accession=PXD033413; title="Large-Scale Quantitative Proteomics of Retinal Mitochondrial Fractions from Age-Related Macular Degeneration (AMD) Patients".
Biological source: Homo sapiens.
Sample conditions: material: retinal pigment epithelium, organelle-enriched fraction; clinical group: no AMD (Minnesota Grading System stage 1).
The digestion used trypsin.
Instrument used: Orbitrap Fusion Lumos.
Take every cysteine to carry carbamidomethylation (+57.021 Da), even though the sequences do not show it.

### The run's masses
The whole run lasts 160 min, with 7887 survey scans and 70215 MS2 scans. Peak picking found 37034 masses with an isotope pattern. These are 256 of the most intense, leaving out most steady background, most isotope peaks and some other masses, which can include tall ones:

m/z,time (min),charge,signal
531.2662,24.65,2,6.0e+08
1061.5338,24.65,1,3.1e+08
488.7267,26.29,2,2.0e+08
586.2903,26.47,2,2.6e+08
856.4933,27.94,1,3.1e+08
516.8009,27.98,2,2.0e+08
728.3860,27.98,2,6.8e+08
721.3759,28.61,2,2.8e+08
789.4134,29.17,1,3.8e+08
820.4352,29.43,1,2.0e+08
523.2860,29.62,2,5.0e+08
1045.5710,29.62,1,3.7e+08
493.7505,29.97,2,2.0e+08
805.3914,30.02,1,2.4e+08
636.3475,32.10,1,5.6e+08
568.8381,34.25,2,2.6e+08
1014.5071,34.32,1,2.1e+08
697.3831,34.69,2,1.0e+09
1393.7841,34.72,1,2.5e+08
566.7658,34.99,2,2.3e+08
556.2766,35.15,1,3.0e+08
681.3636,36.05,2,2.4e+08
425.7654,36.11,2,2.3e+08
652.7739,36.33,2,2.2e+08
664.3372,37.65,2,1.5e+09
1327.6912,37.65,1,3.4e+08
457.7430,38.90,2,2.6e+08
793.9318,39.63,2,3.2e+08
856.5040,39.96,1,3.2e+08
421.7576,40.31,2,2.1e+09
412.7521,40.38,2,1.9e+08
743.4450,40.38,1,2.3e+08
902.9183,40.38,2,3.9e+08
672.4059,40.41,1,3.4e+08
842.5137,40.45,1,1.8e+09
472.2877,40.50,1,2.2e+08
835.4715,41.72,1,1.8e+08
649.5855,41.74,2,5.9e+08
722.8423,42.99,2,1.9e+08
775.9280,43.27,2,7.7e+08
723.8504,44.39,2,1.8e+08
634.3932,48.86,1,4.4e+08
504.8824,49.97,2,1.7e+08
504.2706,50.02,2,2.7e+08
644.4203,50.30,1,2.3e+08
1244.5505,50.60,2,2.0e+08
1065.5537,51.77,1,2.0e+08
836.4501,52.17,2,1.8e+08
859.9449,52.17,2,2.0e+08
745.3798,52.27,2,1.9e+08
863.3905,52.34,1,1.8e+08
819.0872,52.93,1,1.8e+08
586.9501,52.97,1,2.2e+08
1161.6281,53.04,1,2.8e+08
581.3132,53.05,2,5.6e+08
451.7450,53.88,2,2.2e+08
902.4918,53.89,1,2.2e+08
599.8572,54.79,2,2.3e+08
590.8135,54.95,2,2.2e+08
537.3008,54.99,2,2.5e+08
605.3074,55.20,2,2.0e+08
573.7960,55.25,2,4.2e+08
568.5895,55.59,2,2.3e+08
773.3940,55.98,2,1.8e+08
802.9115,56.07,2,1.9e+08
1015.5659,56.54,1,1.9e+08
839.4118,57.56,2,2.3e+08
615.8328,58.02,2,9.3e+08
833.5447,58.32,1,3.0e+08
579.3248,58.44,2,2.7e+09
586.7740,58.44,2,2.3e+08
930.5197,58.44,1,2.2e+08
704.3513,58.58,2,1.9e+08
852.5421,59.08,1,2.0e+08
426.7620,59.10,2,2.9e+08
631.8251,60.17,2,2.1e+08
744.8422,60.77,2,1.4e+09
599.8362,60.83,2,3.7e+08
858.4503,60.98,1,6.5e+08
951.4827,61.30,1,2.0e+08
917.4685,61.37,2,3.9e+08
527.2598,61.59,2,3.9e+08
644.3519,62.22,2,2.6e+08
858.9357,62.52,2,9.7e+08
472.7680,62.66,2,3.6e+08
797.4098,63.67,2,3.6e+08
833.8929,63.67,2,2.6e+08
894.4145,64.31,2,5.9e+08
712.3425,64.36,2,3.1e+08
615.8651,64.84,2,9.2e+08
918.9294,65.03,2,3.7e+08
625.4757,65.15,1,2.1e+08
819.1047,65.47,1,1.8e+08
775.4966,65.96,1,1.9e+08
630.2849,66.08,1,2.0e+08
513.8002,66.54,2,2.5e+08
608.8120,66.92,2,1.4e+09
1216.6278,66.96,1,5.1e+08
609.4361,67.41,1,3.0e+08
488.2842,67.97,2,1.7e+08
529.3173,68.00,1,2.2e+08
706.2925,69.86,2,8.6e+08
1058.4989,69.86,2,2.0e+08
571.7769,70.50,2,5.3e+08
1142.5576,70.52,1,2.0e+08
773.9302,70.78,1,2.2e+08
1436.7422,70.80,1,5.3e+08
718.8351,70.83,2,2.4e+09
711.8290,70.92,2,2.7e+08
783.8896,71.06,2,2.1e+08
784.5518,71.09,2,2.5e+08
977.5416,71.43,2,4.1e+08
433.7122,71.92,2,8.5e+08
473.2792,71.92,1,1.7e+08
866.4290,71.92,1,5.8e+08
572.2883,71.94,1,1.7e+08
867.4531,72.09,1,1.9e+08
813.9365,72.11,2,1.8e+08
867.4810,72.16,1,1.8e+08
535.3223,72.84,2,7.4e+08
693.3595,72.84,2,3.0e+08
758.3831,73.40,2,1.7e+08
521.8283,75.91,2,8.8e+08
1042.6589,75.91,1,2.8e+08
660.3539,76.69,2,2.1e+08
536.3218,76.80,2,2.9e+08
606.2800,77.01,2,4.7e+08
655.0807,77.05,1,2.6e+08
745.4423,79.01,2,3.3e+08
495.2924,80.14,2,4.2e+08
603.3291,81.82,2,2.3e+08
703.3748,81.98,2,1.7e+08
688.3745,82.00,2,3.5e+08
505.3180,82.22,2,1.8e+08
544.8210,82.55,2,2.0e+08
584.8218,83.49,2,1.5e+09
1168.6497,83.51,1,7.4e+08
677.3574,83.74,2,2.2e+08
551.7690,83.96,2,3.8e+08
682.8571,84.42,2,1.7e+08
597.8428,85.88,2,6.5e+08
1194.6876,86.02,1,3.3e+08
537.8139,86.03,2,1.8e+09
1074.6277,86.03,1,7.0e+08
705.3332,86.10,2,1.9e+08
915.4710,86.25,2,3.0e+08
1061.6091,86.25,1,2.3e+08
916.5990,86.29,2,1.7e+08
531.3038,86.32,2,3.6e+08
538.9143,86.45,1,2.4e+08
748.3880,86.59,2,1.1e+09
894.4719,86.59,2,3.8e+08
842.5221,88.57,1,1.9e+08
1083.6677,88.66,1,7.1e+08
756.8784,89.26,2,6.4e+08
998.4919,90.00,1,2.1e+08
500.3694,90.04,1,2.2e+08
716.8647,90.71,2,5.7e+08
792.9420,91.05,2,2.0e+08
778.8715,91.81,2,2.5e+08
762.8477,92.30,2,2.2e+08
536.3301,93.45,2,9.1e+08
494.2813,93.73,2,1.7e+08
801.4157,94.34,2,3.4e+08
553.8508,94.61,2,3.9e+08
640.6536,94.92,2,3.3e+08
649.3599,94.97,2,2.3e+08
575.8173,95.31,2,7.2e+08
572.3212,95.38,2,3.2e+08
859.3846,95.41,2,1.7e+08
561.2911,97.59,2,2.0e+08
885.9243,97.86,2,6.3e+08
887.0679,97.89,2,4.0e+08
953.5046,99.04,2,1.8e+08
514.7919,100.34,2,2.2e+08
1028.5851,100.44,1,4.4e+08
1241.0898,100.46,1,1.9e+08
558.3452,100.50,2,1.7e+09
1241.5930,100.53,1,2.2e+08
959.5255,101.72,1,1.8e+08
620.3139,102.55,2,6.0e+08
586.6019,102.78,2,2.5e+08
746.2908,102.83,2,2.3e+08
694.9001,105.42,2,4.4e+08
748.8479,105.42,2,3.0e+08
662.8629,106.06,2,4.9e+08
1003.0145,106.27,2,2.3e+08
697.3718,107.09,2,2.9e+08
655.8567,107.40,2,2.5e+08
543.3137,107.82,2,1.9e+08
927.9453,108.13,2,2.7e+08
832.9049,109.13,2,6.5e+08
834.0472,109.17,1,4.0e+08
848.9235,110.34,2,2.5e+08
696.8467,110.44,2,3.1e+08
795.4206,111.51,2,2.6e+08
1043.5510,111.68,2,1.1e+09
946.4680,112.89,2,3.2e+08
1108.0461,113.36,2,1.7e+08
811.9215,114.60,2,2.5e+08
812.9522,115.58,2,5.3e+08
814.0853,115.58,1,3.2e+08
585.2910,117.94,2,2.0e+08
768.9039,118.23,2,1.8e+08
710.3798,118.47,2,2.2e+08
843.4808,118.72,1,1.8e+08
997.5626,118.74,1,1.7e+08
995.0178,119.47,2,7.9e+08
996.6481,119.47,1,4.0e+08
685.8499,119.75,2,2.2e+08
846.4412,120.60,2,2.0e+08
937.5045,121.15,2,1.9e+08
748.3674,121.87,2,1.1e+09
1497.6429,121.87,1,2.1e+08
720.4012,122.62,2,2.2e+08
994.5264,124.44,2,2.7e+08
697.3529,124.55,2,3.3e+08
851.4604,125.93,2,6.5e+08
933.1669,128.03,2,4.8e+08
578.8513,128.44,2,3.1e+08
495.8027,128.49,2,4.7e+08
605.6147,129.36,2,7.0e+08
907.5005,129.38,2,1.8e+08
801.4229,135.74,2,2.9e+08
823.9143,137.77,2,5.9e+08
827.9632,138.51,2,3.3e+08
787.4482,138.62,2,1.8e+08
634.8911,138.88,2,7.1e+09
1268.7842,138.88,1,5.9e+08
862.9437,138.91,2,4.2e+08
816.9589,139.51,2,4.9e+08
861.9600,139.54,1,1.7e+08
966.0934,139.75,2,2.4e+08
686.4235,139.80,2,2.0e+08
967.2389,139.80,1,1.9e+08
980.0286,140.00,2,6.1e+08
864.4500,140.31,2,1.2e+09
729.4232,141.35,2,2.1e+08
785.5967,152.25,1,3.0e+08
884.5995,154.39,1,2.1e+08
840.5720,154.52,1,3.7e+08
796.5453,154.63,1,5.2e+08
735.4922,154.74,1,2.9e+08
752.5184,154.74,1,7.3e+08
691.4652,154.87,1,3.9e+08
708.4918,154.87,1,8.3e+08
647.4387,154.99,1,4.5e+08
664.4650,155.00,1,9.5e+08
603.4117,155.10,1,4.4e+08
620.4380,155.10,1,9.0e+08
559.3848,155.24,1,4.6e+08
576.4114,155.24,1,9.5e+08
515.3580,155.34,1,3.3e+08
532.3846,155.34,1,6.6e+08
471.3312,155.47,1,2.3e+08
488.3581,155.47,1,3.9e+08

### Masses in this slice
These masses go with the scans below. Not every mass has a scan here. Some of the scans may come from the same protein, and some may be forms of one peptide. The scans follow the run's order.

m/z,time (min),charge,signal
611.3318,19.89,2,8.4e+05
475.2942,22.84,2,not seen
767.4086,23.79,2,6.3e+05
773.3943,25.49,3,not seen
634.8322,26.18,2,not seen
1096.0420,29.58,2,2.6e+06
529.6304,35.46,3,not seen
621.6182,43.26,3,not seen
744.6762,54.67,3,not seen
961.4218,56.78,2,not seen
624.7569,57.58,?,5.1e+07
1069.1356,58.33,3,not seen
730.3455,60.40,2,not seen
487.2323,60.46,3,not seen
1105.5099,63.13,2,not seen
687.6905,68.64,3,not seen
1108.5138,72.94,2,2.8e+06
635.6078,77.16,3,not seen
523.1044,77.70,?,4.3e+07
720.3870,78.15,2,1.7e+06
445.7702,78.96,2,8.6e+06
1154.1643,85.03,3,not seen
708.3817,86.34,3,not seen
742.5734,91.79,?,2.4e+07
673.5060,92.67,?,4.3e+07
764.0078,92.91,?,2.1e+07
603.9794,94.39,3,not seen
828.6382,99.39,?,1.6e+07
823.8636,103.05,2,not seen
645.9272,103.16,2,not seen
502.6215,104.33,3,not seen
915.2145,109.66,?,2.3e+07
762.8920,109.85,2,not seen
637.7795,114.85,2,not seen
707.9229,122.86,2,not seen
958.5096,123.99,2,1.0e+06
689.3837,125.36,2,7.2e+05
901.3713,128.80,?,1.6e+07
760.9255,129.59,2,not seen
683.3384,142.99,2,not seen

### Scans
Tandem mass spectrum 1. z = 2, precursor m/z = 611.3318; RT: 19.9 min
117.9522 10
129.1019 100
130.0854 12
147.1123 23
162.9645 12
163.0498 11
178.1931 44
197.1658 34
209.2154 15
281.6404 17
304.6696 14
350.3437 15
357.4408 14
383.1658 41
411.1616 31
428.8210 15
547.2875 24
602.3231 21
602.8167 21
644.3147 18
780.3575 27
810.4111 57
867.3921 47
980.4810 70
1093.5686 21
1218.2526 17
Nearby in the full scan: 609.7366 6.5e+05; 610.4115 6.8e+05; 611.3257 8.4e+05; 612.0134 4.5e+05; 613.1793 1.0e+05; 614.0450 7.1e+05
Assigned peaks: 147.1123 [y1]; 780.3575 [y6]; 867.3921 [y7]; 980.4810 [y8]; 1093.5686 [y9]; 547.2875 [y9 2+]; 129.1019 [y1-H2O]; 130.0854 [y1-NH3]; 602.3231 [p-H2O 2+]; 602.8167 [p-NH3 2+]
Best match: KILSHTEEHK
Confidence: 99%
Other possibilities: n/a
Protein: Very-long-chain (3R)-3-hydroxyacyl-CoA dehydratase 2 (HACD2, Q6Y1H2)

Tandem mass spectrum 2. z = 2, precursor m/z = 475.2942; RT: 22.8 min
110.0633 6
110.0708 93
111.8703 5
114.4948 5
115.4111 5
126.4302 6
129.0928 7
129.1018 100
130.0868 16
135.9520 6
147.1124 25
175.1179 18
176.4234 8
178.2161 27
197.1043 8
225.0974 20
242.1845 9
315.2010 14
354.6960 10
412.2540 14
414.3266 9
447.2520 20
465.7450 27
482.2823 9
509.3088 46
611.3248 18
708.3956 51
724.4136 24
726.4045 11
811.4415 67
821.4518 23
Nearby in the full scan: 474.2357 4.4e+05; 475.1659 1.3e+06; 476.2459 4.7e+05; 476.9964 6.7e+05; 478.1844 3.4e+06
Assigned peaks: 147.1124 [y1]; 315.2010 [y3]; 412.2540 [y4]; 509.3088 [y5]; 708.3956 [y8]; 242.1845 [b2]; 129.1018 [y1-H2O]; 130.0868 [y1-NH3]
Best match: KLGAAPPPAK
Confidence: 99%
Other possibilities: n/a
Protein: Vacuolar protein sorting-associated protein 18 homolog (VPS18, Q9P253)

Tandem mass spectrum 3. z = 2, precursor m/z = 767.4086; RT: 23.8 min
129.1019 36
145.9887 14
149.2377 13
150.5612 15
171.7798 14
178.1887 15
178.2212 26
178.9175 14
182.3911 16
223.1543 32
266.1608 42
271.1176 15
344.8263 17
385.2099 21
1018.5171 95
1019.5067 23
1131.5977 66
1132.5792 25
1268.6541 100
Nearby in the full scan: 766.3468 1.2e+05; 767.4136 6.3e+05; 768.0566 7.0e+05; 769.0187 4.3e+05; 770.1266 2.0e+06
Assigned peaks: 1018.5171 [y9]; 1131.5977 [y10]; 1268.6541 [y11]; 266.1608 [b2]; 385.2099 [b3-H2O]
Best match: HKHIAEVSQEVTR
Confidence: 90%
Other possibilities: n/a
Protein: Syntaxin-binding protein 1 (STXBP1, P61764)

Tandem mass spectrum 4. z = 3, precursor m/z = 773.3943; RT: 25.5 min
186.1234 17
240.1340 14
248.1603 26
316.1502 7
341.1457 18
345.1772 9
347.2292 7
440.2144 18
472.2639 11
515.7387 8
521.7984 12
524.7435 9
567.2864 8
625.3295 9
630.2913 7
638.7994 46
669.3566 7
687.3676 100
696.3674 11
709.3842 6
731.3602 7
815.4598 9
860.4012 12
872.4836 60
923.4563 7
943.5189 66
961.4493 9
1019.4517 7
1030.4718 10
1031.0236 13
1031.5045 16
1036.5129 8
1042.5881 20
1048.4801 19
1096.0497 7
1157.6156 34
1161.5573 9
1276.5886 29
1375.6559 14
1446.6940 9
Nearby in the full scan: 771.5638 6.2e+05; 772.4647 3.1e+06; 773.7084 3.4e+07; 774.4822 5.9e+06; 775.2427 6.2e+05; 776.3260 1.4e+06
Assigned peaks: 248.1603 [y2]; 347.2292 [y3]; 687.3676 [y6]; 815.4598 [y7]; 872.4836 [y8]; 943.5189 [y9]; 472.2639 [y9 2+]; 1042.5881 [y10]; 521.7984 [y10 2+]; 1157.6156 [y11]; 923.4563 [y17 2+]; 1031.0236 [y19 2+]; 345.1772 [b3]; 731.3602 [b6]; 860.4012 [b7]; 961.4493 [b8]; 1048.4801 [b9]; 524.7435 [b9 2+]; 1161.5573 [b10]; 1276.5886 [b11]; 638.7994 [b11 2+]; 1375.6559 [b12]; 1446.6940 [b13]; 669.3566 [y6-H2O]; 240.1340 [b2-H2O]; 1030.4718 [b9-H2O]; 515.7387 [b9-H2O 2+]; 630.2913 [b11-NH3 2+]; 186.1234 [internal GK]; 316.1502 [internal SID]; 341.1457 [internal PNE]; 440.2144 [internal PNEV]
Best match: KESKEEETSIDVAGKPNEVTK
Confidence: 99%
Other possibilities: n/a
Protein: Monocarboxylate transporter 1 (SLC16A1, P53985)

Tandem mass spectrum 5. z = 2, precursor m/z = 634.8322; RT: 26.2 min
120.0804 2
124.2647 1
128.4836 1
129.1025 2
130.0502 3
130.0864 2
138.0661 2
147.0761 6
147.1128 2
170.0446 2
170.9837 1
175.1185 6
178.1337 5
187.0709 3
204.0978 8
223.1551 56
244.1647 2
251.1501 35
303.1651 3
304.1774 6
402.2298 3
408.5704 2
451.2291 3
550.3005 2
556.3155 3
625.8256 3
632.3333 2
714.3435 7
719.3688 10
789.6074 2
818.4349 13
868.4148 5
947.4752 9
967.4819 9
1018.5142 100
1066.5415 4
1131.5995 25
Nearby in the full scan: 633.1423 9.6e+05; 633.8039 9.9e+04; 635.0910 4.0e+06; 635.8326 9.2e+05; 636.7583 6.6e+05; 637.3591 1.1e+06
Assigned peaks: 175.1185 [y1]; 632.3333 [y5]; 719.3688 [y6]; 818.4349 [y7]; 947.4752 [y8]; 1018.5142 [y9]; 1131.5995 [y10]; 251.1501 [b2]; 451.2291 [b4]; 550.3005 [b5]; 304.1774 [b3-H2O]; 223.1551 [a2]; 625.8256 [p-H2O 2+]
Best match: HIAEVSQEVTR
Confidence: 99%
Other possibilities: n/a
Protein: Syntaxin-binding protein 1 (STXBP1, P61764)

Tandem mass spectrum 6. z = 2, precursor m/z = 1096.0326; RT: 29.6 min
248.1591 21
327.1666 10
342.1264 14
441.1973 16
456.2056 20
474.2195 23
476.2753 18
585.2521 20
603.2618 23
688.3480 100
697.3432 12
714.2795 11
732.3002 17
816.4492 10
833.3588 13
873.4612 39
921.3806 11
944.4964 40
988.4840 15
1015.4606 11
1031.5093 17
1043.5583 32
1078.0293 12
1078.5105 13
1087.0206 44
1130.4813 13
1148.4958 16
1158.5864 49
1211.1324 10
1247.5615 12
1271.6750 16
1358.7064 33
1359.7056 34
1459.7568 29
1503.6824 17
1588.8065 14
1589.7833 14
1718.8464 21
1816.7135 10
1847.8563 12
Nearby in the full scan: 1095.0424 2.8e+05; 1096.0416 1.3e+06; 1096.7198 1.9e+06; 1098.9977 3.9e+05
Assigned peaks: 248.1591 [y2]; 476.2753 [y4]; 688.3480 [y6]; 816.4492 [y7]; 873.4612 [y8]; 944.4964 [y9]; 1043.5583 [y10]; 1158.5864 [y11]; 1271.6750 [y12]; 1358.7064 [y13]; 1459.7568 [y14]; 1588.8065 [y15]; 1031.5093 [y19 2+]; 474.2195 [b4]; 603.2618 [b5]; 732.3002 [b6]; 833.3588 [b7]; 1148.4958 [b10]; 1247.5615 [b11]; 327.1666 [b3-H2O]; 456.2056 [b4-H2O]; 585.2521 [b5-H2O]; 1015.4606 [b9-H2O]; 1130.4813 [b10-H2O]; 1087.0206 [p-H2O 2+]; 342.1264 [internal PN(+0.98)E]; 441.1973 [internal PN(+0.98)EV]; 1359.7056 [y13 13C]
Best match: ESKEEETSIDVAGKPN(+0.98)EVTK
Confidence: 98%
Other possibilities: n/a
Protein: Monocarboxylate transporter 1 (SLC16A1, P53985)

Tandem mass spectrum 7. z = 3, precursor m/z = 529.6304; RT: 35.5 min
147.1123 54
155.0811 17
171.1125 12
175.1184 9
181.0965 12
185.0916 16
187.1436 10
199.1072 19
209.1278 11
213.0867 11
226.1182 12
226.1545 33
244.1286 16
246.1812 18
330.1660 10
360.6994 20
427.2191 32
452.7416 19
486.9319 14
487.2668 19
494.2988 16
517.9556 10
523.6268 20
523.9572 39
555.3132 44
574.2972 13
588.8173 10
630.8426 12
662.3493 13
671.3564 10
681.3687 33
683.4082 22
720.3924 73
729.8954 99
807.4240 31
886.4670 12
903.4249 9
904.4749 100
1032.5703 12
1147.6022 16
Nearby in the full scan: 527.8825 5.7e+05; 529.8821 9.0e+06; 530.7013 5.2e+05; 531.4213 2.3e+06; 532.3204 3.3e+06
Assigned peaks: 147.1123 [y1]; 246.1812 [y2]; 494.2988 [y4]; 720.3924 [y6]; 360.6994 [y6 2+]; 807.4240 [y7]; 904.4749 [y8]; 452.7416 [y8 2+]; 1032.5703 [y9]; 1147.6022 [y10]; 574.2972 [y10 2+]; 630.8426 [y11 2+]; 681.3687 [y12 2+]; 729.8954 [y13 2+]; 486.9319 [y13 3+]; 226.1545 [b2]; 555.3132 [b5]; 683.4082 [b6]; 671.3564 [b12 2+]; 886.4670 [y8-H2O]; 209.1278 [b2-NH3]; 588.8173 [b11-H2O 2+]; 662.3493 [b12-H2O 2+]; 523.6268 [p-H2O 3+]; 523.9572 [p-NH3 3+]; 171.1125 [internal PT-CO]; 181.0965 [internal PT-H2O]; 185.0916 [internal PS]; 199.1072 [internal PT]; 244.1286 [internal DK]; 330.1660 [internal TLD]; 427.2191 [internal PTLD]; 487.2668 [y13 3+ 13C]
Best match: KPTLDKPSPETFVK
Confidence: 99%
Other possibilities: n/a
Protein: Very-long-chain 3-oxoacyl-CoA reductase (HSD17B12, Q53GQ0)

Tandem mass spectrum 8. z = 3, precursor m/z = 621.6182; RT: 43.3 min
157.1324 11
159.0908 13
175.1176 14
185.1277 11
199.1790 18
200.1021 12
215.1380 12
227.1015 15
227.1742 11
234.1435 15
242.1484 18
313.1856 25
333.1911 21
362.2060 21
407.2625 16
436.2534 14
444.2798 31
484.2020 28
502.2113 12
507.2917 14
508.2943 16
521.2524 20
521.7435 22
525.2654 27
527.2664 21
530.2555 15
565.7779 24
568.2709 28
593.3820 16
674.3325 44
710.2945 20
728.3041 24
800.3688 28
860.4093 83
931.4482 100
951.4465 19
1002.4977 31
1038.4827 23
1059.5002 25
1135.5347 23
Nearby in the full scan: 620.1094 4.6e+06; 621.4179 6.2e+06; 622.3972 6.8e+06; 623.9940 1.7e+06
Assigned peaks: 333.1911 [y2]; 951.4465 [y8]; 1038.4827 [y9]; 1135.5347 [y10]; 568.2709 [y10 2+]; 502.2113 [b4]; 728.3041 [b6]; 484.2020 [b4-H2O]; 710.2945 [b6-H2O]; 159.0908 [immonium W]
Best match: EKEDPEPSTD(-18.01)GTYVWK
Confidence: 15%
Other possibilities: EKEDPEPSTDGT(-18.01)YVWK [10%]; EKEDPEPST(-18.01)DGTYVWK [10%]
Protein: Prenylcysteine oxidase 1 (PCYOX1, Q9UHG3), if the peptide is right

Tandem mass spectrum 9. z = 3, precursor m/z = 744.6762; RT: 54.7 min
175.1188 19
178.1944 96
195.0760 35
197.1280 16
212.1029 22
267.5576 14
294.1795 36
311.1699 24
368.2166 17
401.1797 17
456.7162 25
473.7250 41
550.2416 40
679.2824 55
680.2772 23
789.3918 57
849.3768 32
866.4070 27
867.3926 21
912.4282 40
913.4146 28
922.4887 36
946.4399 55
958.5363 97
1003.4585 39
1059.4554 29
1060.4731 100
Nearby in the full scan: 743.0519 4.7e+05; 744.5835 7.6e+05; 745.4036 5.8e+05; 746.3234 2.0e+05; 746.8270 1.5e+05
Assigned peaks: 175.1188 [y1]; 550.2416 [y4]; 679.2824 [y5]; 849.3768 [y7]; 946.4399 [y8]; 473.7250 [y8 2+]; 1003.4585 [y9]; 1060.4731 [y10]; 912.4282 [b9]; 456.7162 [b9 2+]; 1059.4554 [b10]; 212.1029 [internal GGP]
Best match: TAIHTAAMDM(+15.99)LGGPGIESQCR
Confidence: 85%
Other possibilities: n/a
Protein: Hydroxysteroid dehydrogenase-like protein 2 (HSDL2, Q6YN16)

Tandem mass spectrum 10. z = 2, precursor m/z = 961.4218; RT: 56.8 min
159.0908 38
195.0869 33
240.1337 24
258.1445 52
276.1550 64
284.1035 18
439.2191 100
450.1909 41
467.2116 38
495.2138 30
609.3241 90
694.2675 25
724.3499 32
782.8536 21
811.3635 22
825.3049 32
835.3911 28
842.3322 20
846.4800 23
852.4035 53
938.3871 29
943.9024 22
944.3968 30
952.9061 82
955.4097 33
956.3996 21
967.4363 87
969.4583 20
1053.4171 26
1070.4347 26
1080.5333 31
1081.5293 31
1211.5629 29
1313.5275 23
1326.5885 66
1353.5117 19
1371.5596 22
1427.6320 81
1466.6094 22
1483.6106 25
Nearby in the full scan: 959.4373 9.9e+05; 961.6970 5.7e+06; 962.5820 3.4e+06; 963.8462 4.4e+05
Assigned peaks: 276.1550 [y2]; 439.2191 [y3]; 609.3241 [y5]; 724.3499 [y6]; 852.4035 [y7]; 967.4363 [y8]; 1080.5333 [y9]; 1211.5629 [y10]; 1326.5885 [y11]; 1427.6320 [y12]; 782.8536 [y13 2+]; 811.3635 [y14 2+]; 495.2138 [b4]; 842.3322 [b7]; 955.4097 [b8]; 1070.4347 [b9]; 1313.5275 [b11]; 1483.6106 [b13]; 258.1445 [y2-H2O]; 835.3911 [y7-NH3]; 284.1035 [b2-NH3]; 694.2675 [b6-NH3]; 825.3049 [b7-NH3]; 938.3871 [b8-NH3]; 1053.4171 [b9-NH3]; 1353.5117 [b12-NH3]; 1466.6094 [b13-NH3]; 467.2116 [a4]; 952.9061 [p-NH3 2+]; 195.0869 [internal GH]; 159.0908 [immonium W]; 1081.5293 [y9 13C]
Best match: WNGHTDMIDQDGLYEK
Confidence: 99%
Other possibilities: n/a
Protein: Prenylcysteine oxidase 1 (PCYOX1, Q9UHG3)

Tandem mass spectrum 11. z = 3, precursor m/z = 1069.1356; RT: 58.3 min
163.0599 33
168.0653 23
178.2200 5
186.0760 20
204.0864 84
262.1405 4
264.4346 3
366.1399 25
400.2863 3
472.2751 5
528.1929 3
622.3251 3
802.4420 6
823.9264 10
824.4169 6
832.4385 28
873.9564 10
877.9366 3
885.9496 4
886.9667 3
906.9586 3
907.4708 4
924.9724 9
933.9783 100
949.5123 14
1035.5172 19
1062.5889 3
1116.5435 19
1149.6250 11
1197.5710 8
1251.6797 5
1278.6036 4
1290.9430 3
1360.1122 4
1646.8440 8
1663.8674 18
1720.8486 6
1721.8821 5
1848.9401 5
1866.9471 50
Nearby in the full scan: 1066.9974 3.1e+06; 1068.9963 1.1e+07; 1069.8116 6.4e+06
Assigned peaks: 262.1405 [y2]; 472.2751 [y4]; 802.4420 [y7]; 949.5123 [y8]; 1062.5889 [y9]; 1149.6250 [y10]; 168.0653 [ox HexNAc-2H2O]; 186.0760 [ox HexNAc-H2O]; 204.0864 [ox HexNAc]; 366.1399 [ox HexHexNAc]; 528.1929 [ox Hex2HexNAc]; 832.4385 [Y0 2+]; 933.9783 [Y1 2+]; 1035.5172 [Y2 2+]; 1116.5435 [Y3 2+]; 1197.5710 [Y4 2+]; 1278.6036 [Y5 2+]; 1663.8674 [Y0]; 1866.9471 [Y1]
Best match: GELN(+1540.53)TSIFSSRPIDK picked at isotope +1
Confidence: 90%
Other possibilities: n/a
Protein: Prenylcysteine oxidase 1 (PCYOX1, Q9UHG3)

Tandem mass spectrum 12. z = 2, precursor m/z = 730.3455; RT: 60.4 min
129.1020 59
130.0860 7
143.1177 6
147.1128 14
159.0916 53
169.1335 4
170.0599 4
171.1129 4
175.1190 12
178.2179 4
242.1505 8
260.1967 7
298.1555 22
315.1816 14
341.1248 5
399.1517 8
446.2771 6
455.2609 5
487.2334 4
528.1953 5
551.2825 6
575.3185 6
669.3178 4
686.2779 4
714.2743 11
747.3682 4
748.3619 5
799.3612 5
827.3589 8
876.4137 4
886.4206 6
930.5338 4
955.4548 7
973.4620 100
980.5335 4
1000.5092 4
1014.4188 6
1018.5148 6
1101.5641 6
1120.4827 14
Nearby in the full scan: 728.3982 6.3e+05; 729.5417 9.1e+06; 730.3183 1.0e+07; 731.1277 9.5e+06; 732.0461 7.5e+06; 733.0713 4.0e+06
Assigned peaks: 147.1128 [y1]; 260.1967 [y2]; 446.2771 [y3]; 575.3185 [y4]; 747.3682 [y6]; 876.4137 [y7]; 973.4620 [y8]; 1101.5641 [y9]; 551.2825 [y9 2+]; 487.2334 [b4]; 1014.4188 [b9]; 129.1020 [y1-H2O]; 130.0860 [y1-NH3]; 955.4548 [y8-H2O]; 341.1248 [b3-H2O]; 315.1816 [internal WK]; 399.1517 [internal PEGD]; 528.1953 [internal PEGDE]; 714.2743 [internal PEGDEW]; 159.0916 [immonium W]
Best match: GDWKPEGDEWLK
Confidence: 99%
Other possibilities: n/a
Protein: Trimeric intracellular cation channel type B (TMEM38B, Q9NVV0)

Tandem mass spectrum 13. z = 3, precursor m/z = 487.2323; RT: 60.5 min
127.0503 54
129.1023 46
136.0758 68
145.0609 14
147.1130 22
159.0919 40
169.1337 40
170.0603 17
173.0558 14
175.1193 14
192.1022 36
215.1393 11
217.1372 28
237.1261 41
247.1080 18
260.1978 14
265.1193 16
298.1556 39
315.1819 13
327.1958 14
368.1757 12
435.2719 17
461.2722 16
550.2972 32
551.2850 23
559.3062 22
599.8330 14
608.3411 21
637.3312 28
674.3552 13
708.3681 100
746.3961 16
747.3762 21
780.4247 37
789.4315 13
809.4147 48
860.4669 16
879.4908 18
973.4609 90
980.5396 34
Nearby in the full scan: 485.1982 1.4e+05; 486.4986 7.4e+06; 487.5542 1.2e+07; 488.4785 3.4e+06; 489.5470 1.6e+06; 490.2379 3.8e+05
Same neutral mass as scan 12, at another charge and at about the same time. The peaks in common include that scan's y1, y2, y6, y8 and y9 2+.
Assigned peaks: 147.1130 [y1]; 260.1978 [y2]; 747.3762 [y6]; 973.4609 [y8]; 551.2850 [y9 2+]; 173.0558 [b2]; 129.1023 [y1-H2O]; 145.0609 [a2]; 159.0919 [immonium W]
Best match: GDWKPEGDEWLK
Confidence: 99%
Other possibilities: n/a
Protein: Trimeric intracellular cation channel type B (TMEM38B, Q9NVV0)
Apparently also in the isolation window: YTASDLFR, charge 2, m/z 486.74; its peaks: 175.1193 [y1]; 265.1193 [b2]; 435.2719 [y3]; 550.2972 [y4]; 637.3312 [y5]; 708.3681 [y6]; 809.4147 [y7]

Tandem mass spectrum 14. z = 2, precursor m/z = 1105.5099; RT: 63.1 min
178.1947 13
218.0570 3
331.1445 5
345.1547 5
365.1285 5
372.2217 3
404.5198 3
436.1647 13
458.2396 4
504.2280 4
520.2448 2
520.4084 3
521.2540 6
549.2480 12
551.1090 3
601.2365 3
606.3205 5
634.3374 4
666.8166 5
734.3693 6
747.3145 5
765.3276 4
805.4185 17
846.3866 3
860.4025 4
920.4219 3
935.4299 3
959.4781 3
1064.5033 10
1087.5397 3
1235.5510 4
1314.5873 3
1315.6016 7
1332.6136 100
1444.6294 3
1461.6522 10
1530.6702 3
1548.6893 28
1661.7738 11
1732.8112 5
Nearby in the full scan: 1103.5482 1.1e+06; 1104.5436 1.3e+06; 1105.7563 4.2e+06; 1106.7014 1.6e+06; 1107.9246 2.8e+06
Assigned peaks: 606.3205 [y6]; 734.3693 [y8]; 805.4185 [y9]; 1064.5033 [y12]; 1235.5510 [y14]; 1332.6136 [y15]; 666.8166 [y15 2+]; 1461.6522 [y16]; 1548.6893 [y17]; 1661.7738 [y18]; 1732.8112 [y19]; 331.1445 [b3]; 549.2480 [b5]; 1314.5873 [y15-H2O]; 1315.6016 [y15-NH3]; 1444.6294 [y16-NH3]; 1530.6702 [y17-H2O]; 860.4025 [b8-H2O]; 521.2540 [a5]; 365.1285 [internal GCF]; 436.1647 [internal GCFA]
Best match: IGCFALSEPGNGSDAGAASTTAR
Confidence: 99%
Other possibilities: n/a
Protein: Short-chain specific acyl-CoA dehydrogenase, mitochondrial (ACADS, P16219)

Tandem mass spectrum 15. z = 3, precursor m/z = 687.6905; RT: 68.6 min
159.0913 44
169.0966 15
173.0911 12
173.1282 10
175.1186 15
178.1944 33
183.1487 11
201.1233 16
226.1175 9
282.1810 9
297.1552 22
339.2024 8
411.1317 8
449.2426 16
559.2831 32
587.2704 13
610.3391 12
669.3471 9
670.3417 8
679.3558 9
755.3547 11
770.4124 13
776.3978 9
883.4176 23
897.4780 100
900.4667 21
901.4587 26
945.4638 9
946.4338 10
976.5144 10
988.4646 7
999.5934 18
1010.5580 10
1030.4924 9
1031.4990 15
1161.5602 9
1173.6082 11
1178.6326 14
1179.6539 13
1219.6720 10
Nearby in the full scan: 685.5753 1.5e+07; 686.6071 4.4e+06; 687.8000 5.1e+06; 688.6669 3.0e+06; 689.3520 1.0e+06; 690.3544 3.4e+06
Assigned peaks: 175.1186 [y1]; 559.2831 [y5]; 897.4780 [y8]; 449.2426 [y8 2+]; 1010.5580 [y9]; 201.1233 [b2]; 587.2704 [b5]; 755.3547 [b7]; 883.4176 [b8]; 173.1282 [a2]; 282.1810 [internal PAL]; 297.1552 [internal QPA]; 339.2024 [internal PIQ]
Best match: ISEEQPAQPALPIQPEGTR
Confidence: 90%
Other possibilities: n/a
Protein: Type 2 phosphatidylinositol 4,5-bisphosphate 4-phosphatase (PIP4P2, Q8N4L2)

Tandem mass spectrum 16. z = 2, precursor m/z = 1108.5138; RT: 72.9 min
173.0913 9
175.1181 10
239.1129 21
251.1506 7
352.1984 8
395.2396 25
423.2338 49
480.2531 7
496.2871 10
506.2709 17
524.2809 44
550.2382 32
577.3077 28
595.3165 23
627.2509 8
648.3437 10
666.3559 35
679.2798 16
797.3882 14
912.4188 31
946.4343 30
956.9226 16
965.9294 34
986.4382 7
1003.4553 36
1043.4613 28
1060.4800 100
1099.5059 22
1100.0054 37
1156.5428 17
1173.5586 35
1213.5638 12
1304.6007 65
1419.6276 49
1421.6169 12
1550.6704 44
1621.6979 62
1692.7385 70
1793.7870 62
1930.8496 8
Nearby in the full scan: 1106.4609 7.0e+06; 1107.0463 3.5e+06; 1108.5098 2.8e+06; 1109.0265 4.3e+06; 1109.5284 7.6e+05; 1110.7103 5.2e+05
Compared with scan 9, the neutral mass is about 15.99 Da lighter. Recurring here: scan 9's b9, y1, y4, y5, y8, y9 and y10. Shifted by that mass: that scan's b10 to 1043.4613.
Assigned peaks: 175.1181 [y1]; 550.2382 [y4]; 679.2798 [y5]; 946.4343 [y8]; 1003.4553 [y9]; 1060.4800 [y10]; 1173.5586 [y11]; 1304.6007 [y12]; 1419.6276 [y13]; 1550.6704 [y14]; 1621.6979 [y15]; 1692.7385 [y16]; 1793.7870 [y17]; 1930.8496 [y18]; 965.9294 [y18 2+]; 173.0913 [b2]; 423.2338 [b4]; 524.2809 [b5]; 595.3165 [b6]; 666.3559 [b7]; 797.3882 [b8]; 912.4188 [b9]; 1043.4613 [b10]; 1156.5428 [b11]; 1213.5638 [b12]; 986.4382 [y9-NH3]; 956.9226 [y18-H2O 2+]; 506.2709 [b5-H2O]; 577.3077 [b6-H2O]; 648.3437 [b7-H2O]; 395.2396 [a4]; 496.2871 [a5]; 1099.5059 [p-H2O 2+]; 1100.0054 [p-NH3 2+]; 239.1129 [internal HT]; 251.1506 [internal IH]; 352.1984 [internal IHT]
Best match: TAIHTAAMDMLGGPGIESQCR
Confidence: 99%
Other possibilities: n/a
Protein: Hydroxysteroid dehydrogenase-like protein 2 (HSDL2, Q6YN16)

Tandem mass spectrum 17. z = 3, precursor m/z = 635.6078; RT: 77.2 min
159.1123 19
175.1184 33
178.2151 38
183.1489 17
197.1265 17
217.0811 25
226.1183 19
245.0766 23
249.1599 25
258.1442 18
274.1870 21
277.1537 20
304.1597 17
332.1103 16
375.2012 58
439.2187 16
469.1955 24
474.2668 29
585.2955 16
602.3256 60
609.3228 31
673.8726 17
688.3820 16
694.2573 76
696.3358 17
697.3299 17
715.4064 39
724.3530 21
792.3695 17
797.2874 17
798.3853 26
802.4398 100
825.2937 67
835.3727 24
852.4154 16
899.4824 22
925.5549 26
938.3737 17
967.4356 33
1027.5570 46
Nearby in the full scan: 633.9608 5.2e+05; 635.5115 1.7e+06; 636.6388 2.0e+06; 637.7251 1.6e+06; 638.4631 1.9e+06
Assigned peaks: 439.2187 [y3]; 609.3228 [y5]; 724.3530 [y6]; 852.4154 [y7]; 967.4356 [y8]; 694.2573 [b6]; 825.2937 [b7]; 938.3737 [b8]; 258.1442 [y2-H2O]; 835.3727 [y7-NH3]
Best match: WN(-17.03)GHTDMIDQDGLYEK
Confidence: 35%
Other possibilities: n/a
Protein: Prenylcysteine oxidase 1 (PCYOX1, Q9UHG3), if the peptide is right

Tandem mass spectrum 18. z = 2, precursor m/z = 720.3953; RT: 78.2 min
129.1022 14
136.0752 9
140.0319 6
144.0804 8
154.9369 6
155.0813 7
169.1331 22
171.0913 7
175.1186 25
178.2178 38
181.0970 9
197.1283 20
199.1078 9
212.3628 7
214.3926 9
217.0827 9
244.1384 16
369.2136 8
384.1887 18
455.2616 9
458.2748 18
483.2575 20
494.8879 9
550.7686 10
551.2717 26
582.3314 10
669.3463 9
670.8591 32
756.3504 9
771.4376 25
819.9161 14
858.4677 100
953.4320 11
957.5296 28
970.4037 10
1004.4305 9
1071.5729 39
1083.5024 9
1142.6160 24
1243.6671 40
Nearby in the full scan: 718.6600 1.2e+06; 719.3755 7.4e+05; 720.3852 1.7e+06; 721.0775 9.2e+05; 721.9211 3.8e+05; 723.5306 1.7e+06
Assigned peaks: none
Best match: unknown

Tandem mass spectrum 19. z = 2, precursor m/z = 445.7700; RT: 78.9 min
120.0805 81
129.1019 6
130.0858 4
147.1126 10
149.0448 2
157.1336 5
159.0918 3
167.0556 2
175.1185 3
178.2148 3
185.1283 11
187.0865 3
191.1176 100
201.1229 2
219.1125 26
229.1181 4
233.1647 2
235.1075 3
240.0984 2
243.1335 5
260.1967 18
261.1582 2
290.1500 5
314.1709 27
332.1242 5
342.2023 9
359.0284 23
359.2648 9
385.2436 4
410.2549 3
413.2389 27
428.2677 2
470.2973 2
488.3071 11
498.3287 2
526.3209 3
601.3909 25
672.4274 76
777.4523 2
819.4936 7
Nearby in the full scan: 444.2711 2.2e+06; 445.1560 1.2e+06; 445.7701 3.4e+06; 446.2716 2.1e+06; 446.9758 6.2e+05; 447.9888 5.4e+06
Assigned peaks: 147.1126 [y1]; 260.1967 [y2]; 359.2648 [y3]; 488.3071 [y4]; 601.3909 [y5]; 672.4274 [y6]; 819.4936 [y7]; 410.2549 [y7 2+]; 219.1125 [b2]; 290.1500 [b3]; 129.1019 [y1-H2O]; 130.0858 [y1-NH3]; 470.2973 [y4-H2O]; 191.1176 [a2]; 157.1336 [internal AL-CO]; 185.1283 [internal AL]; 201.1229 [internal EV-CO]; 229.1181 [internal EV]; 243.1335 [internal LE]; 314.1709 [internal ALE]; 342.2023 [internal LEV]; 413.2389 [internal ALEV]; 120.0805 [immonium F]
Best match: AFALEVIK
Confidence: 99%
Other possibilities: n/a
Protein: Inorganic pyrophosphatase 2, mitochondrial (PPA2, Q9H2U2)

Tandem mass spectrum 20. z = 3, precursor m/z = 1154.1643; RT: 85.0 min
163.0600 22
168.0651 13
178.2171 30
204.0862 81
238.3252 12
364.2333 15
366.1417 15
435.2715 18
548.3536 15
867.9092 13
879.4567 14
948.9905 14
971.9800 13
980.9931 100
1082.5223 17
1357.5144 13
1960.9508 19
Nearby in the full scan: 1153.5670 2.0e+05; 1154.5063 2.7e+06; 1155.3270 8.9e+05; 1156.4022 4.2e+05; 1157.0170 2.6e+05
Assigned peaks: 364.2333 [b3]; 435.2715 [b4]; 548.3536 [b5]; 168.0651 [ox HexNAc-2H2O]; 204.0862 [ox HexNAc]; 366.1417 [ox HexHexNAc]; 879.4567 [Y0 2+]; 980.9931 [Y1 2+]; 1082.5223 [Y2 2+]; 1960.9508 [Y1]
Best match: LLHALGGDDFLGM(+15.99)LN(+1702.58)R
Confidence: 90%
Other possibilities: n/a
Protein: Prenylcysteine oxidase 1 (PCYOX1, Q9UHG3)

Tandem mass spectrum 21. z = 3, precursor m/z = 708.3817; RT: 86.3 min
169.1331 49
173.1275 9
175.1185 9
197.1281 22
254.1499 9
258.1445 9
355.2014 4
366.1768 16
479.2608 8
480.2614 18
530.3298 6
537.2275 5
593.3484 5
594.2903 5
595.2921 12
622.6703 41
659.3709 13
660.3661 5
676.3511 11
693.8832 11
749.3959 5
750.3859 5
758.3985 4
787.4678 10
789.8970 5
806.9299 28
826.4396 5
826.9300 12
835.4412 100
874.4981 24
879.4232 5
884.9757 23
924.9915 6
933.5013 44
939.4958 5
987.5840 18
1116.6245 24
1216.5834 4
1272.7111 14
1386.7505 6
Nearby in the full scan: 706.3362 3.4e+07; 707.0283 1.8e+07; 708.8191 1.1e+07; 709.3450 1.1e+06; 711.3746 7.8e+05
Assigned peaks: 175.1185 [y1]; 530.3298 [y4]; 659.3709 [y5]; 787.4678 [y6]; 874.4981 [y7]; 987.5840 [y8]; 1116.6245 [y9]; 1272.7111 [y11]; 1386.7505 [y12]; 693.8832 [y12 2+]; 758.3985 [y13 2+]; 806.9299 [y14 2+]; 835.4412 [y15 2+]; 884.9757 [y16 2+]; 933.5013 [y17 2+]; 622.6703 [y17 3+]; 660.3661 [y18 3+]; 258.1445 [b3]; 355.2014 [b4]; 749.3959 [y13-H2O 2+]; 826.4396 [y15-H2O 2+]; 826.9300 [y15-NH3 2+]; 924.9915 [y17-NH3 2+]; 169.1331 [internal PV-CO]; 197.1281 [internal PV]; 254.1499 [internal PVG]; 594.2903 [internal PVGPEN]
Best match: SGLPVGPENGVELSKEELIR
Confidence: 99%
Other possibilities: n/a
Protein: Signal recognition particle receptor subunit alpha (SRPRA, P08240)

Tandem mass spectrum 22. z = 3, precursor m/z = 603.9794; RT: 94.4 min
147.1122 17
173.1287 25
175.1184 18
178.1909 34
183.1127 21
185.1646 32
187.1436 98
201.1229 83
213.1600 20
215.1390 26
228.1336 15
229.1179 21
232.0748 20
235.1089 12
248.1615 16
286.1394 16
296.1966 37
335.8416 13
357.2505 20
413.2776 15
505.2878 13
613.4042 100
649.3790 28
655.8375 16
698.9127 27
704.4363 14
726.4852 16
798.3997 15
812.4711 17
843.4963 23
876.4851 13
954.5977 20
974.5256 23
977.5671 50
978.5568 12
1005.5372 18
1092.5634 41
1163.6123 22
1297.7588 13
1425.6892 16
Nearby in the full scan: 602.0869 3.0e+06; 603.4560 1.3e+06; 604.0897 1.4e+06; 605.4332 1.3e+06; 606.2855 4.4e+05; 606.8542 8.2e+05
Assigned peaks: 147.1122 [y1]; 876.4851 [y7]; 1005.5372 [y8]; 1092.5634 [y9]; 1163.6123 [y10]; 655.8375 [y11 2+]; 1425.6892 [y12]; 798.3997 [y14 2+]; 215.1390 [b2]; 187.1436 [a2]; 286.1394 [internal AVD]
Best match: TIAVDFASED(-18.01)IYDKIK
Confidence: 45%
Other possibilities: TIAVDFASEDIYD(-18.01)KIK [40%]
Protein: Very-long-chain 3-oxoacyl-CoA reductase (HSD17B12, Q53GQ0)

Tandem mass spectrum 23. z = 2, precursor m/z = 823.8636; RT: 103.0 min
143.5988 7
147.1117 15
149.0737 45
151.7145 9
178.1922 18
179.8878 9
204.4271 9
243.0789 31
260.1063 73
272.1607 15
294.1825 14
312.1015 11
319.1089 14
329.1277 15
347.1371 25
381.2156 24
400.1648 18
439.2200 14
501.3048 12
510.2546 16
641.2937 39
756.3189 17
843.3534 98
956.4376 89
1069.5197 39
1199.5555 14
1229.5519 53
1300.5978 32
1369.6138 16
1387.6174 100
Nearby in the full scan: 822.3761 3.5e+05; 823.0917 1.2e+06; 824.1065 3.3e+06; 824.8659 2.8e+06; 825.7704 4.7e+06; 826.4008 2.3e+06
Assigned peaks: 147.1117 [y1]; 294.1825 [y2]; 381.2156 [y3]; 510.2546 [y4]; 641.2937 [y5]; 756.3189 [y6]; 843.3534 [y7]; 956.4376 [y8]; 1069.5197 [y9]; 1229.5519 [y10]; 1300.5978 [y11]; 1387.6174 [y12]; 260.1063 [b2]; 347.1371 [b3]; 1369.6138 [y12-H2O]; 243.0789 [b2-NH3]; 329.1277 [b3-H2O]; 400.1648 [b4-H2O]; 319.1089 [internal SAC]
Best match: MQSACLLSDMESFK
Confidence: 99%
Other possibilities: n/a
Protein: Rab3 GTPase-activating protein catalytic subunit (RAB3GAP1, Q15042)

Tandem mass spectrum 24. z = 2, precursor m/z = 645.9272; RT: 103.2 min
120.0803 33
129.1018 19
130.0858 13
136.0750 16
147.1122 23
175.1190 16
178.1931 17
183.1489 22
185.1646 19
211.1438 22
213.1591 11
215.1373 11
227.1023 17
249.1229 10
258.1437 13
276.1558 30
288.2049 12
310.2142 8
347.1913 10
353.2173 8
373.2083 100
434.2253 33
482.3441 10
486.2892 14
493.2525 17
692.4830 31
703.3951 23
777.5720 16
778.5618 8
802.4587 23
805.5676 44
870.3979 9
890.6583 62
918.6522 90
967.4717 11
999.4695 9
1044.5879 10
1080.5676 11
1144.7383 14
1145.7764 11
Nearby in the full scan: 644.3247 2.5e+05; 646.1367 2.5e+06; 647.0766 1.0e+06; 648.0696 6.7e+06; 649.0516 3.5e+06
Assigned peaks: 147.1122 [y1]; 276.1558 [y2]; 373.2083 [y3]; 486.2892 [y4]; 482.3441 [b4]; 692.4830 [b6]; 805.5676 [b7]; 918.6522 [b8]; 1144.7383 [b10]; 129.1018 [y1-H2O]; 130.0858 [y1-NH3]; 258.1437 [y2-H2O]; 777.5720 [a7]; 890.6583 [a8]; 183.1489 [internal PI-CO]; 185.1646 [internal LV-CO]; 211.1438 [internal PI]; 213.1591 [internal LV]; 227.1023 [internal PE]; 310.2142 [internal LVP]
Best match: RLLVPILLPEK
Confidence: 99%
Other possibilities: n/a
Protein: Mannose-P-dolichol utilization defect 1 protein (MPDU1, O75352)

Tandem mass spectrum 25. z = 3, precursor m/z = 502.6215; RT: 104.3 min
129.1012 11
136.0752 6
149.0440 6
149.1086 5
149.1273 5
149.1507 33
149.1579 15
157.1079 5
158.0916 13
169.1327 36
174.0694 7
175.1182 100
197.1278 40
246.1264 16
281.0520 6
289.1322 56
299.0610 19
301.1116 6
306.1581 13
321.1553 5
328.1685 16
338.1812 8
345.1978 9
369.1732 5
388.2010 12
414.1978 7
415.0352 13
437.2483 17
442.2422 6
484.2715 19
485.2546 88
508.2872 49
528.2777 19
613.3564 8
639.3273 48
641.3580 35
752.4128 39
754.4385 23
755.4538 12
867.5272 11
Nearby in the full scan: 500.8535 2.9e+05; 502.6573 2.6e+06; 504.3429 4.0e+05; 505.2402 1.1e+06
Assigned peaks: 175.1182 [y1]; 338.1812 [y2]; 437.2483 [y3]; 508.2872 [y4]; 639.3273 [y5]; 752.4128 [y6]; 528.2777 [b5]; 641.3580 [b6]; 754.4385 [b7]; 867.5272 [b8]; 157.1079 [y1-H2O]; 158.0916 [y1-NH3]; 321.1553 [y2-NH3]; 301.1116 [internal DGQ]; 414.1978 [internal DGQL]; 136.0752 [immonium Y]
Best match: KVDGQLLLMAVYR
Confidence: 99%
Other possibilities: n/a
Protein: Secreted frizzled-related protein 5 (SFRP5, Q5T4F7)

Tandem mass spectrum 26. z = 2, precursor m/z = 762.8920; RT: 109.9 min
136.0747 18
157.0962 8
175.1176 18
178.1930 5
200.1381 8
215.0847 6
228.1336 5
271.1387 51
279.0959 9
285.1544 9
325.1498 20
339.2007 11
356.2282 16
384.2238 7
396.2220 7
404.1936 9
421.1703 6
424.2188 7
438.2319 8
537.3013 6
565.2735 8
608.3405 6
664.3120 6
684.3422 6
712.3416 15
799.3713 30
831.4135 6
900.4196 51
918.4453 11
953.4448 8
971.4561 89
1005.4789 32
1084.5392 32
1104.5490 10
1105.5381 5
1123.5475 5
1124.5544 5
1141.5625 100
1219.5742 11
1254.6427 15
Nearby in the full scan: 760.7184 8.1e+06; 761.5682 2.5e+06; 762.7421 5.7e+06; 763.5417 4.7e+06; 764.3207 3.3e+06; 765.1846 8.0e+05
Assigned peaks: 175.1176 [y1]; 565.2735 [y4]; 712.3416 [y5]; 799.3713 [y6]; 900.4196 [y7]; 971.4561 [y8]; 1084.5392 [y9]; 1141.5625 [y10]; 1254.6427 [y11]; 157.0962 [b2]; 271.1387 [b3]; 384.2238 [b4]; 953.4448 [y8-H2O]; 1123.5475 [y10-H2O]; 424.2188 [b5-NH3]; 537.3013 [b6-NH3]; 608.3405 [b7-NH3]; 356.2282 [a4]; 200.1381 [internal NL-CO]; 228.1336 [internal NL]; 285.1544 [internal GNL]; 1124.5544 [y10-H2O 13C]
Best match: VGNLGLATSFFNER
Confidence: 99%
Other possibilities: n/a
Protein: ATP-dependent RNA helicase DDX3X (DDX3X, O00571)

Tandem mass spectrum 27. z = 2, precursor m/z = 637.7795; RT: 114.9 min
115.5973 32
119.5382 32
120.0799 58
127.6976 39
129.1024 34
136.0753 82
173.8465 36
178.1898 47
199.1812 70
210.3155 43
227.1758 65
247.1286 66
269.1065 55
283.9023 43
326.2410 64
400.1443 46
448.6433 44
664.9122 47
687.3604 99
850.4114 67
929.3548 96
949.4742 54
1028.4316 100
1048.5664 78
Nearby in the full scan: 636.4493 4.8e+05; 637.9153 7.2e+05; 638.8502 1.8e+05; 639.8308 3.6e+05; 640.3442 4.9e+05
Assigned peaks: 247.1286 [y2]; 269.1065 [b2]; 400.1443 [b3]; 929.3548 [b7]; 1028.4316 [b8]
Best match: MHMWVEDVLD
Confidence: 75%
Other possibilities: n/a
Protein: Prenylcysteine oxidase 1 (PCYOX1, Q9UHG3), if the peptide is right

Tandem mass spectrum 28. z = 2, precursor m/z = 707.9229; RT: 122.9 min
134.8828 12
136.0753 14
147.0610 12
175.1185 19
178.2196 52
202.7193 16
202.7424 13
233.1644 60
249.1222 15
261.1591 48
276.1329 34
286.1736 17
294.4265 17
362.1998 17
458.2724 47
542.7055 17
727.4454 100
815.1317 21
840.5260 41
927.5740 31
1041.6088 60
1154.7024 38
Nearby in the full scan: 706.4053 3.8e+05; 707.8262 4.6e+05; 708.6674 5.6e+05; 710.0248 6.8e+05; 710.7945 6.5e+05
Assigned peaks: 175.1185 [y1]; 458.2724 [y4]; 727.4454 [y7]; 840.5260 [y8]; 927.5740 [y9]; 1041.6088 [y10]; 1154.7024 [y11]; 261.1591 [b2]; 233.1644 [a2]
Best match: LFINSIGIVPSVR
Confidence: 99%
Other possibilities: n/a
Protein: Prenylcysteine oxidase 1 (PCYOX1, Q9UHG3)

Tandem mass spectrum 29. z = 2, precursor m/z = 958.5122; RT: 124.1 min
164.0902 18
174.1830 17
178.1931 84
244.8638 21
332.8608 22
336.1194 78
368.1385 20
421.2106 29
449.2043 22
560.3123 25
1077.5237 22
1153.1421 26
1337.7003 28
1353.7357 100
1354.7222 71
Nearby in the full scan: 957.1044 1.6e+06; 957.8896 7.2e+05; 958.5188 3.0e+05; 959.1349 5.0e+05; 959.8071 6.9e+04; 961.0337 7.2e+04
Assigned peaks: 1354.7222 [y12]; 336.1194 [b3]; 449.2043 [b4]; 1337.7003 [y12-NH3]; 421.2106 [a4]
Best match: M(+15.99)STLLLNLDFGEPPPKK
Confidence: 60%
Other possibilities: n/a
Protein: Interferon-stimulated 20 kDa exonuclease-like 2 (ISG20L2, Q9H9L3), if the peptide is right

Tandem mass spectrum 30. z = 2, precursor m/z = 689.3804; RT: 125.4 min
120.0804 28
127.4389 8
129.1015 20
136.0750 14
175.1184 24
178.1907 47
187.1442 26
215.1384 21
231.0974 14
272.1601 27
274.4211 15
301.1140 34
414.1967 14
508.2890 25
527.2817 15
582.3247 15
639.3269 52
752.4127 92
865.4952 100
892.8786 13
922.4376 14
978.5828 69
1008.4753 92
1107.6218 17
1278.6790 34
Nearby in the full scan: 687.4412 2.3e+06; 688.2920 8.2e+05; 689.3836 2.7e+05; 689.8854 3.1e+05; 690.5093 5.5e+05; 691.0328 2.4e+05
Against scan 25, this peptide measures about 128.10 Da lighter. The peaks in common include scan 25's y1, y4, y5 and y6.
Assigned peaks: 175.1184 [y1]; 508.2890 [y4]; 639.3269 [y5]; 752.4127 [y6]; 865.4952 [y7]; 978.5828 [y8]; 582.3247 [y10 2+]; 1278.6790 [y11]; 301.1140 [internal DGQ]; 414.1967 [internal DGQL]; 136.0750 [immonium Y]
Best match: VDGQLLLMAVYR
Confidence: 99%
Other possibilities: n/a
Protein: Secreted frizzled-related protein 5 (SFRP5, Q5T4F7)

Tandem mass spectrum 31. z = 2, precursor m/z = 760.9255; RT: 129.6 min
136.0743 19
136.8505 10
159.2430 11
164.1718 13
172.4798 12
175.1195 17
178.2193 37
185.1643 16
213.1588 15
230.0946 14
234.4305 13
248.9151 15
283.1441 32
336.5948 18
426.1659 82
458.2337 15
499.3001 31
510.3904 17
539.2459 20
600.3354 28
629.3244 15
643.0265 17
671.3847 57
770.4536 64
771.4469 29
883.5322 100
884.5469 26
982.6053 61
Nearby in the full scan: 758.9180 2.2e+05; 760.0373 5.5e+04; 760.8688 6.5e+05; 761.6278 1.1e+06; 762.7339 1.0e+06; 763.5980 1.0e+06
Assigned peaks: 175.1195 [y1]; 499.3001 [y4]; 671.3847 [y6]; 770.4536 [y7]; 883.5322 [y8]; 982.6053 [y9]; 426.1659 [b3]; 539.2459 [b4]; 283.1441 [a2]; 185.1643 [internal IV-CO]; 213.1588 [internal IV]; 136.0743 [immonium Y]
Best match: FYDIVLVATPLNR
Confidence: 99%
Other possibilities: n/a
Protein: Prenylcysteine oxidase 1 (PCYOX1, Q9UHG3)

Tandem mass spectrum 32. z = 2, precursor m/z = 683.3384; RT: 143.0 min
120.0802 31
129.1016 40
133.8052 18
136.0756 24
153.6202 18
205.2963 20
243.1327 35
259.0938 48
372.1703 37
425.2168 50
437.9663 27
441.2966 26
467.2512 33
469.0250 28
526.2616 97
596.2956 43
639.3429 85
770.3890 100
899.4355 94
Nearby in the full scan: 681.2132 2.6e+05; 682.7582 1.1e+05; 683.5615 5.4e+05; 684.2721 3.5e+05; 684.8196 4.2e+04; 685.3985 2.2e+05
Assigned peaks: 425.2168 [y3]; 526.2616 [y4]; 639.3429 [y5]; 770.3890 [y6]; 899.4355 [y7]; 467.2512 [b4]; 596.2956 [b5]; 243.1327 [internal LE]; 259.0938 [internal EE]; 136.0756 [immonium Y]
Best match: (-17.03)-QLLEEMLTSYR
Confidence: 99%
Other possibilities: n/a
Protein: Protein phosphatase 1B (PPM1B, O75688)

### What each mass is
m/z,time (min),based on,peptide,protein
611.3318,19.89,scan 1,KILSHTEEHK,HACD2
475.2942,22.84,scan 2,KLGAAPPPAK,VPS18
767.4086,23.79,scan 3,HKHIAEVSQEVTR,STXBP1
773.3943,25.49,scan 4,KESKEEETSIDVAGKPNEVTK,SLC16A1
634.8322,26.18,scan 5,HIAEVSQEVTR,STXBP1
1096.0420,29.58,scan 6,ESKEEETSIDVAGKPN(+0.98)EVTK,SLC16A1
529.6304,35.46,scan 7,KPTLDKPSPETFVK,HSD17B12
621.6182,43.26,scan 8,EKEDPEPSTD(-18.01)GTYVWK (only a guess),"PCYOX1, if the peptide is right"
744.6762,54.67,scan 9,TAIHTAAMDM(+15.99)LGGPGIESQCR,HSDL2
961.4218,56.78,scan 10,WNGHTDMIDQDGLYEK,PCYOX1
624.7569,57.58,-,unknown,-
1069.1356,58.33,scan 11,GELN(+1540.53)TSIFSSRPIDK picked at isotope +1,PCYOX1
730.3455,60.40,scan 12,GDWKPEGDEWLK,TMEM38B
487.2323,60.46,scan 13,GDWKPEGDEWLK,TMEM38B
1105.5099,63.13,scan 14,IGCFALSEPGNGSDAGAASTTAR,ACADS
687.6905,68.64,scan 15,ISEEQPAQPALPIQPEGTR,PIP4P2
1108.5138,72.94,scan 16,TAIHTAAMDMLGGPGIESQCR,HSDL2
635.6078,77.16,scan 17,WN(-17.03)GHTDMIDQDGLYEK (only a guess),"PCYOX1, if the peptide is right"
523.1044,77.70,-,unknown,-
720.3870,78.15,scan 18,unknown,-
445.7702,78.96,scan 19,AFALEVIK,PPA2
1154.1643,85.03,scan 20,LLHALGGDDFLGM(+15.99)LN(+1702.58)R,PCYOX1
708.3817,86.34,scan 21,SGLPVGPENGVELSKEELIR,SRPRA
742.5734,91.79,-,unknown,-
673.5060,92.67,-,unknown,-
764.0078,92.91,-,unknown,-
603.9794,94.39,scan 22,TIAVDFASED(-18.01)IYDKIK (site uncertain),HSD17B12
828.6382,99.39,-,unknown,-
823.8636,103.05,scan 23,MQSACLLSDMESFK,RAB3GAP1
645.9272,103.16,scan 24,RLLVPILLPEK,MPDU1
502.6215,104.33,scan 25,KVDGQLLLMAVYR,SFRP5
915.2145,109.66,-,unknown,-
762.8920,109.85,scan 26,VGNLGLATSFFNER,DDX3X
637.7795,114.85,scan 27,MHMWVEDVLD (uncertain),"PCYOX1, if the peptide is right"
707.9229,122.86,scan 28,LFINSIGIVPSVR,PCYOX1
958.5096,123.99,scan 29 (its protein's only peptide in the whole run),M(+15.99)STLLLNLDFGEPPPKK (uncertain),"ISG20L2, if the peptide is right (rests on one peptide)"
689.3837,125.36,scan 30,VDGQLLLMAVYR,SFRP5
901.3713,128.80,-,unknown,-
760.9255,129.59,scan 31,FYDIVLVATPLNR,PCYOX1
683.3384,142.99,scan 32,(-17.03)-QLLEEMLTSYR,PPM1B

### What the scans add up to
- Scans 3 and 5: 2 peptides of Syntaxin-binding protein 1 (STXBP1, P61764). These scans cover residues 293-305 of its 594 residues.
- Scans 4 and 6: 2 peptides of Monocarboxylate transporter 1 (SLC16A1, P53985). These scans cover residues 459-479 of its 500 residues.
- Scans 7 and 22: 2 peptides of Very-long-chain 3-oxoacyl-CoA reductase (HSD17B12, Q53GQ0). These scans cover residues 104-119 and 244-257 of its 312 residues.
- Scans 10, 11, 20, 28 and 31: 5 peptides of Prenylcysteine oxidase 1 (PCYOX1, Q9UHG3). These scans cover residues 182-197, 307-319, 350-364, 378-390 and 485-500 of its 505 residues. Scans 8, 17 and 27 may belong here too.
- Scans 25 and 30: 2 peptides of Secreted frizzled-related protein 5 (SFRP5, Q5T4F7). These scans cover residues 271-283 of its 317 residues.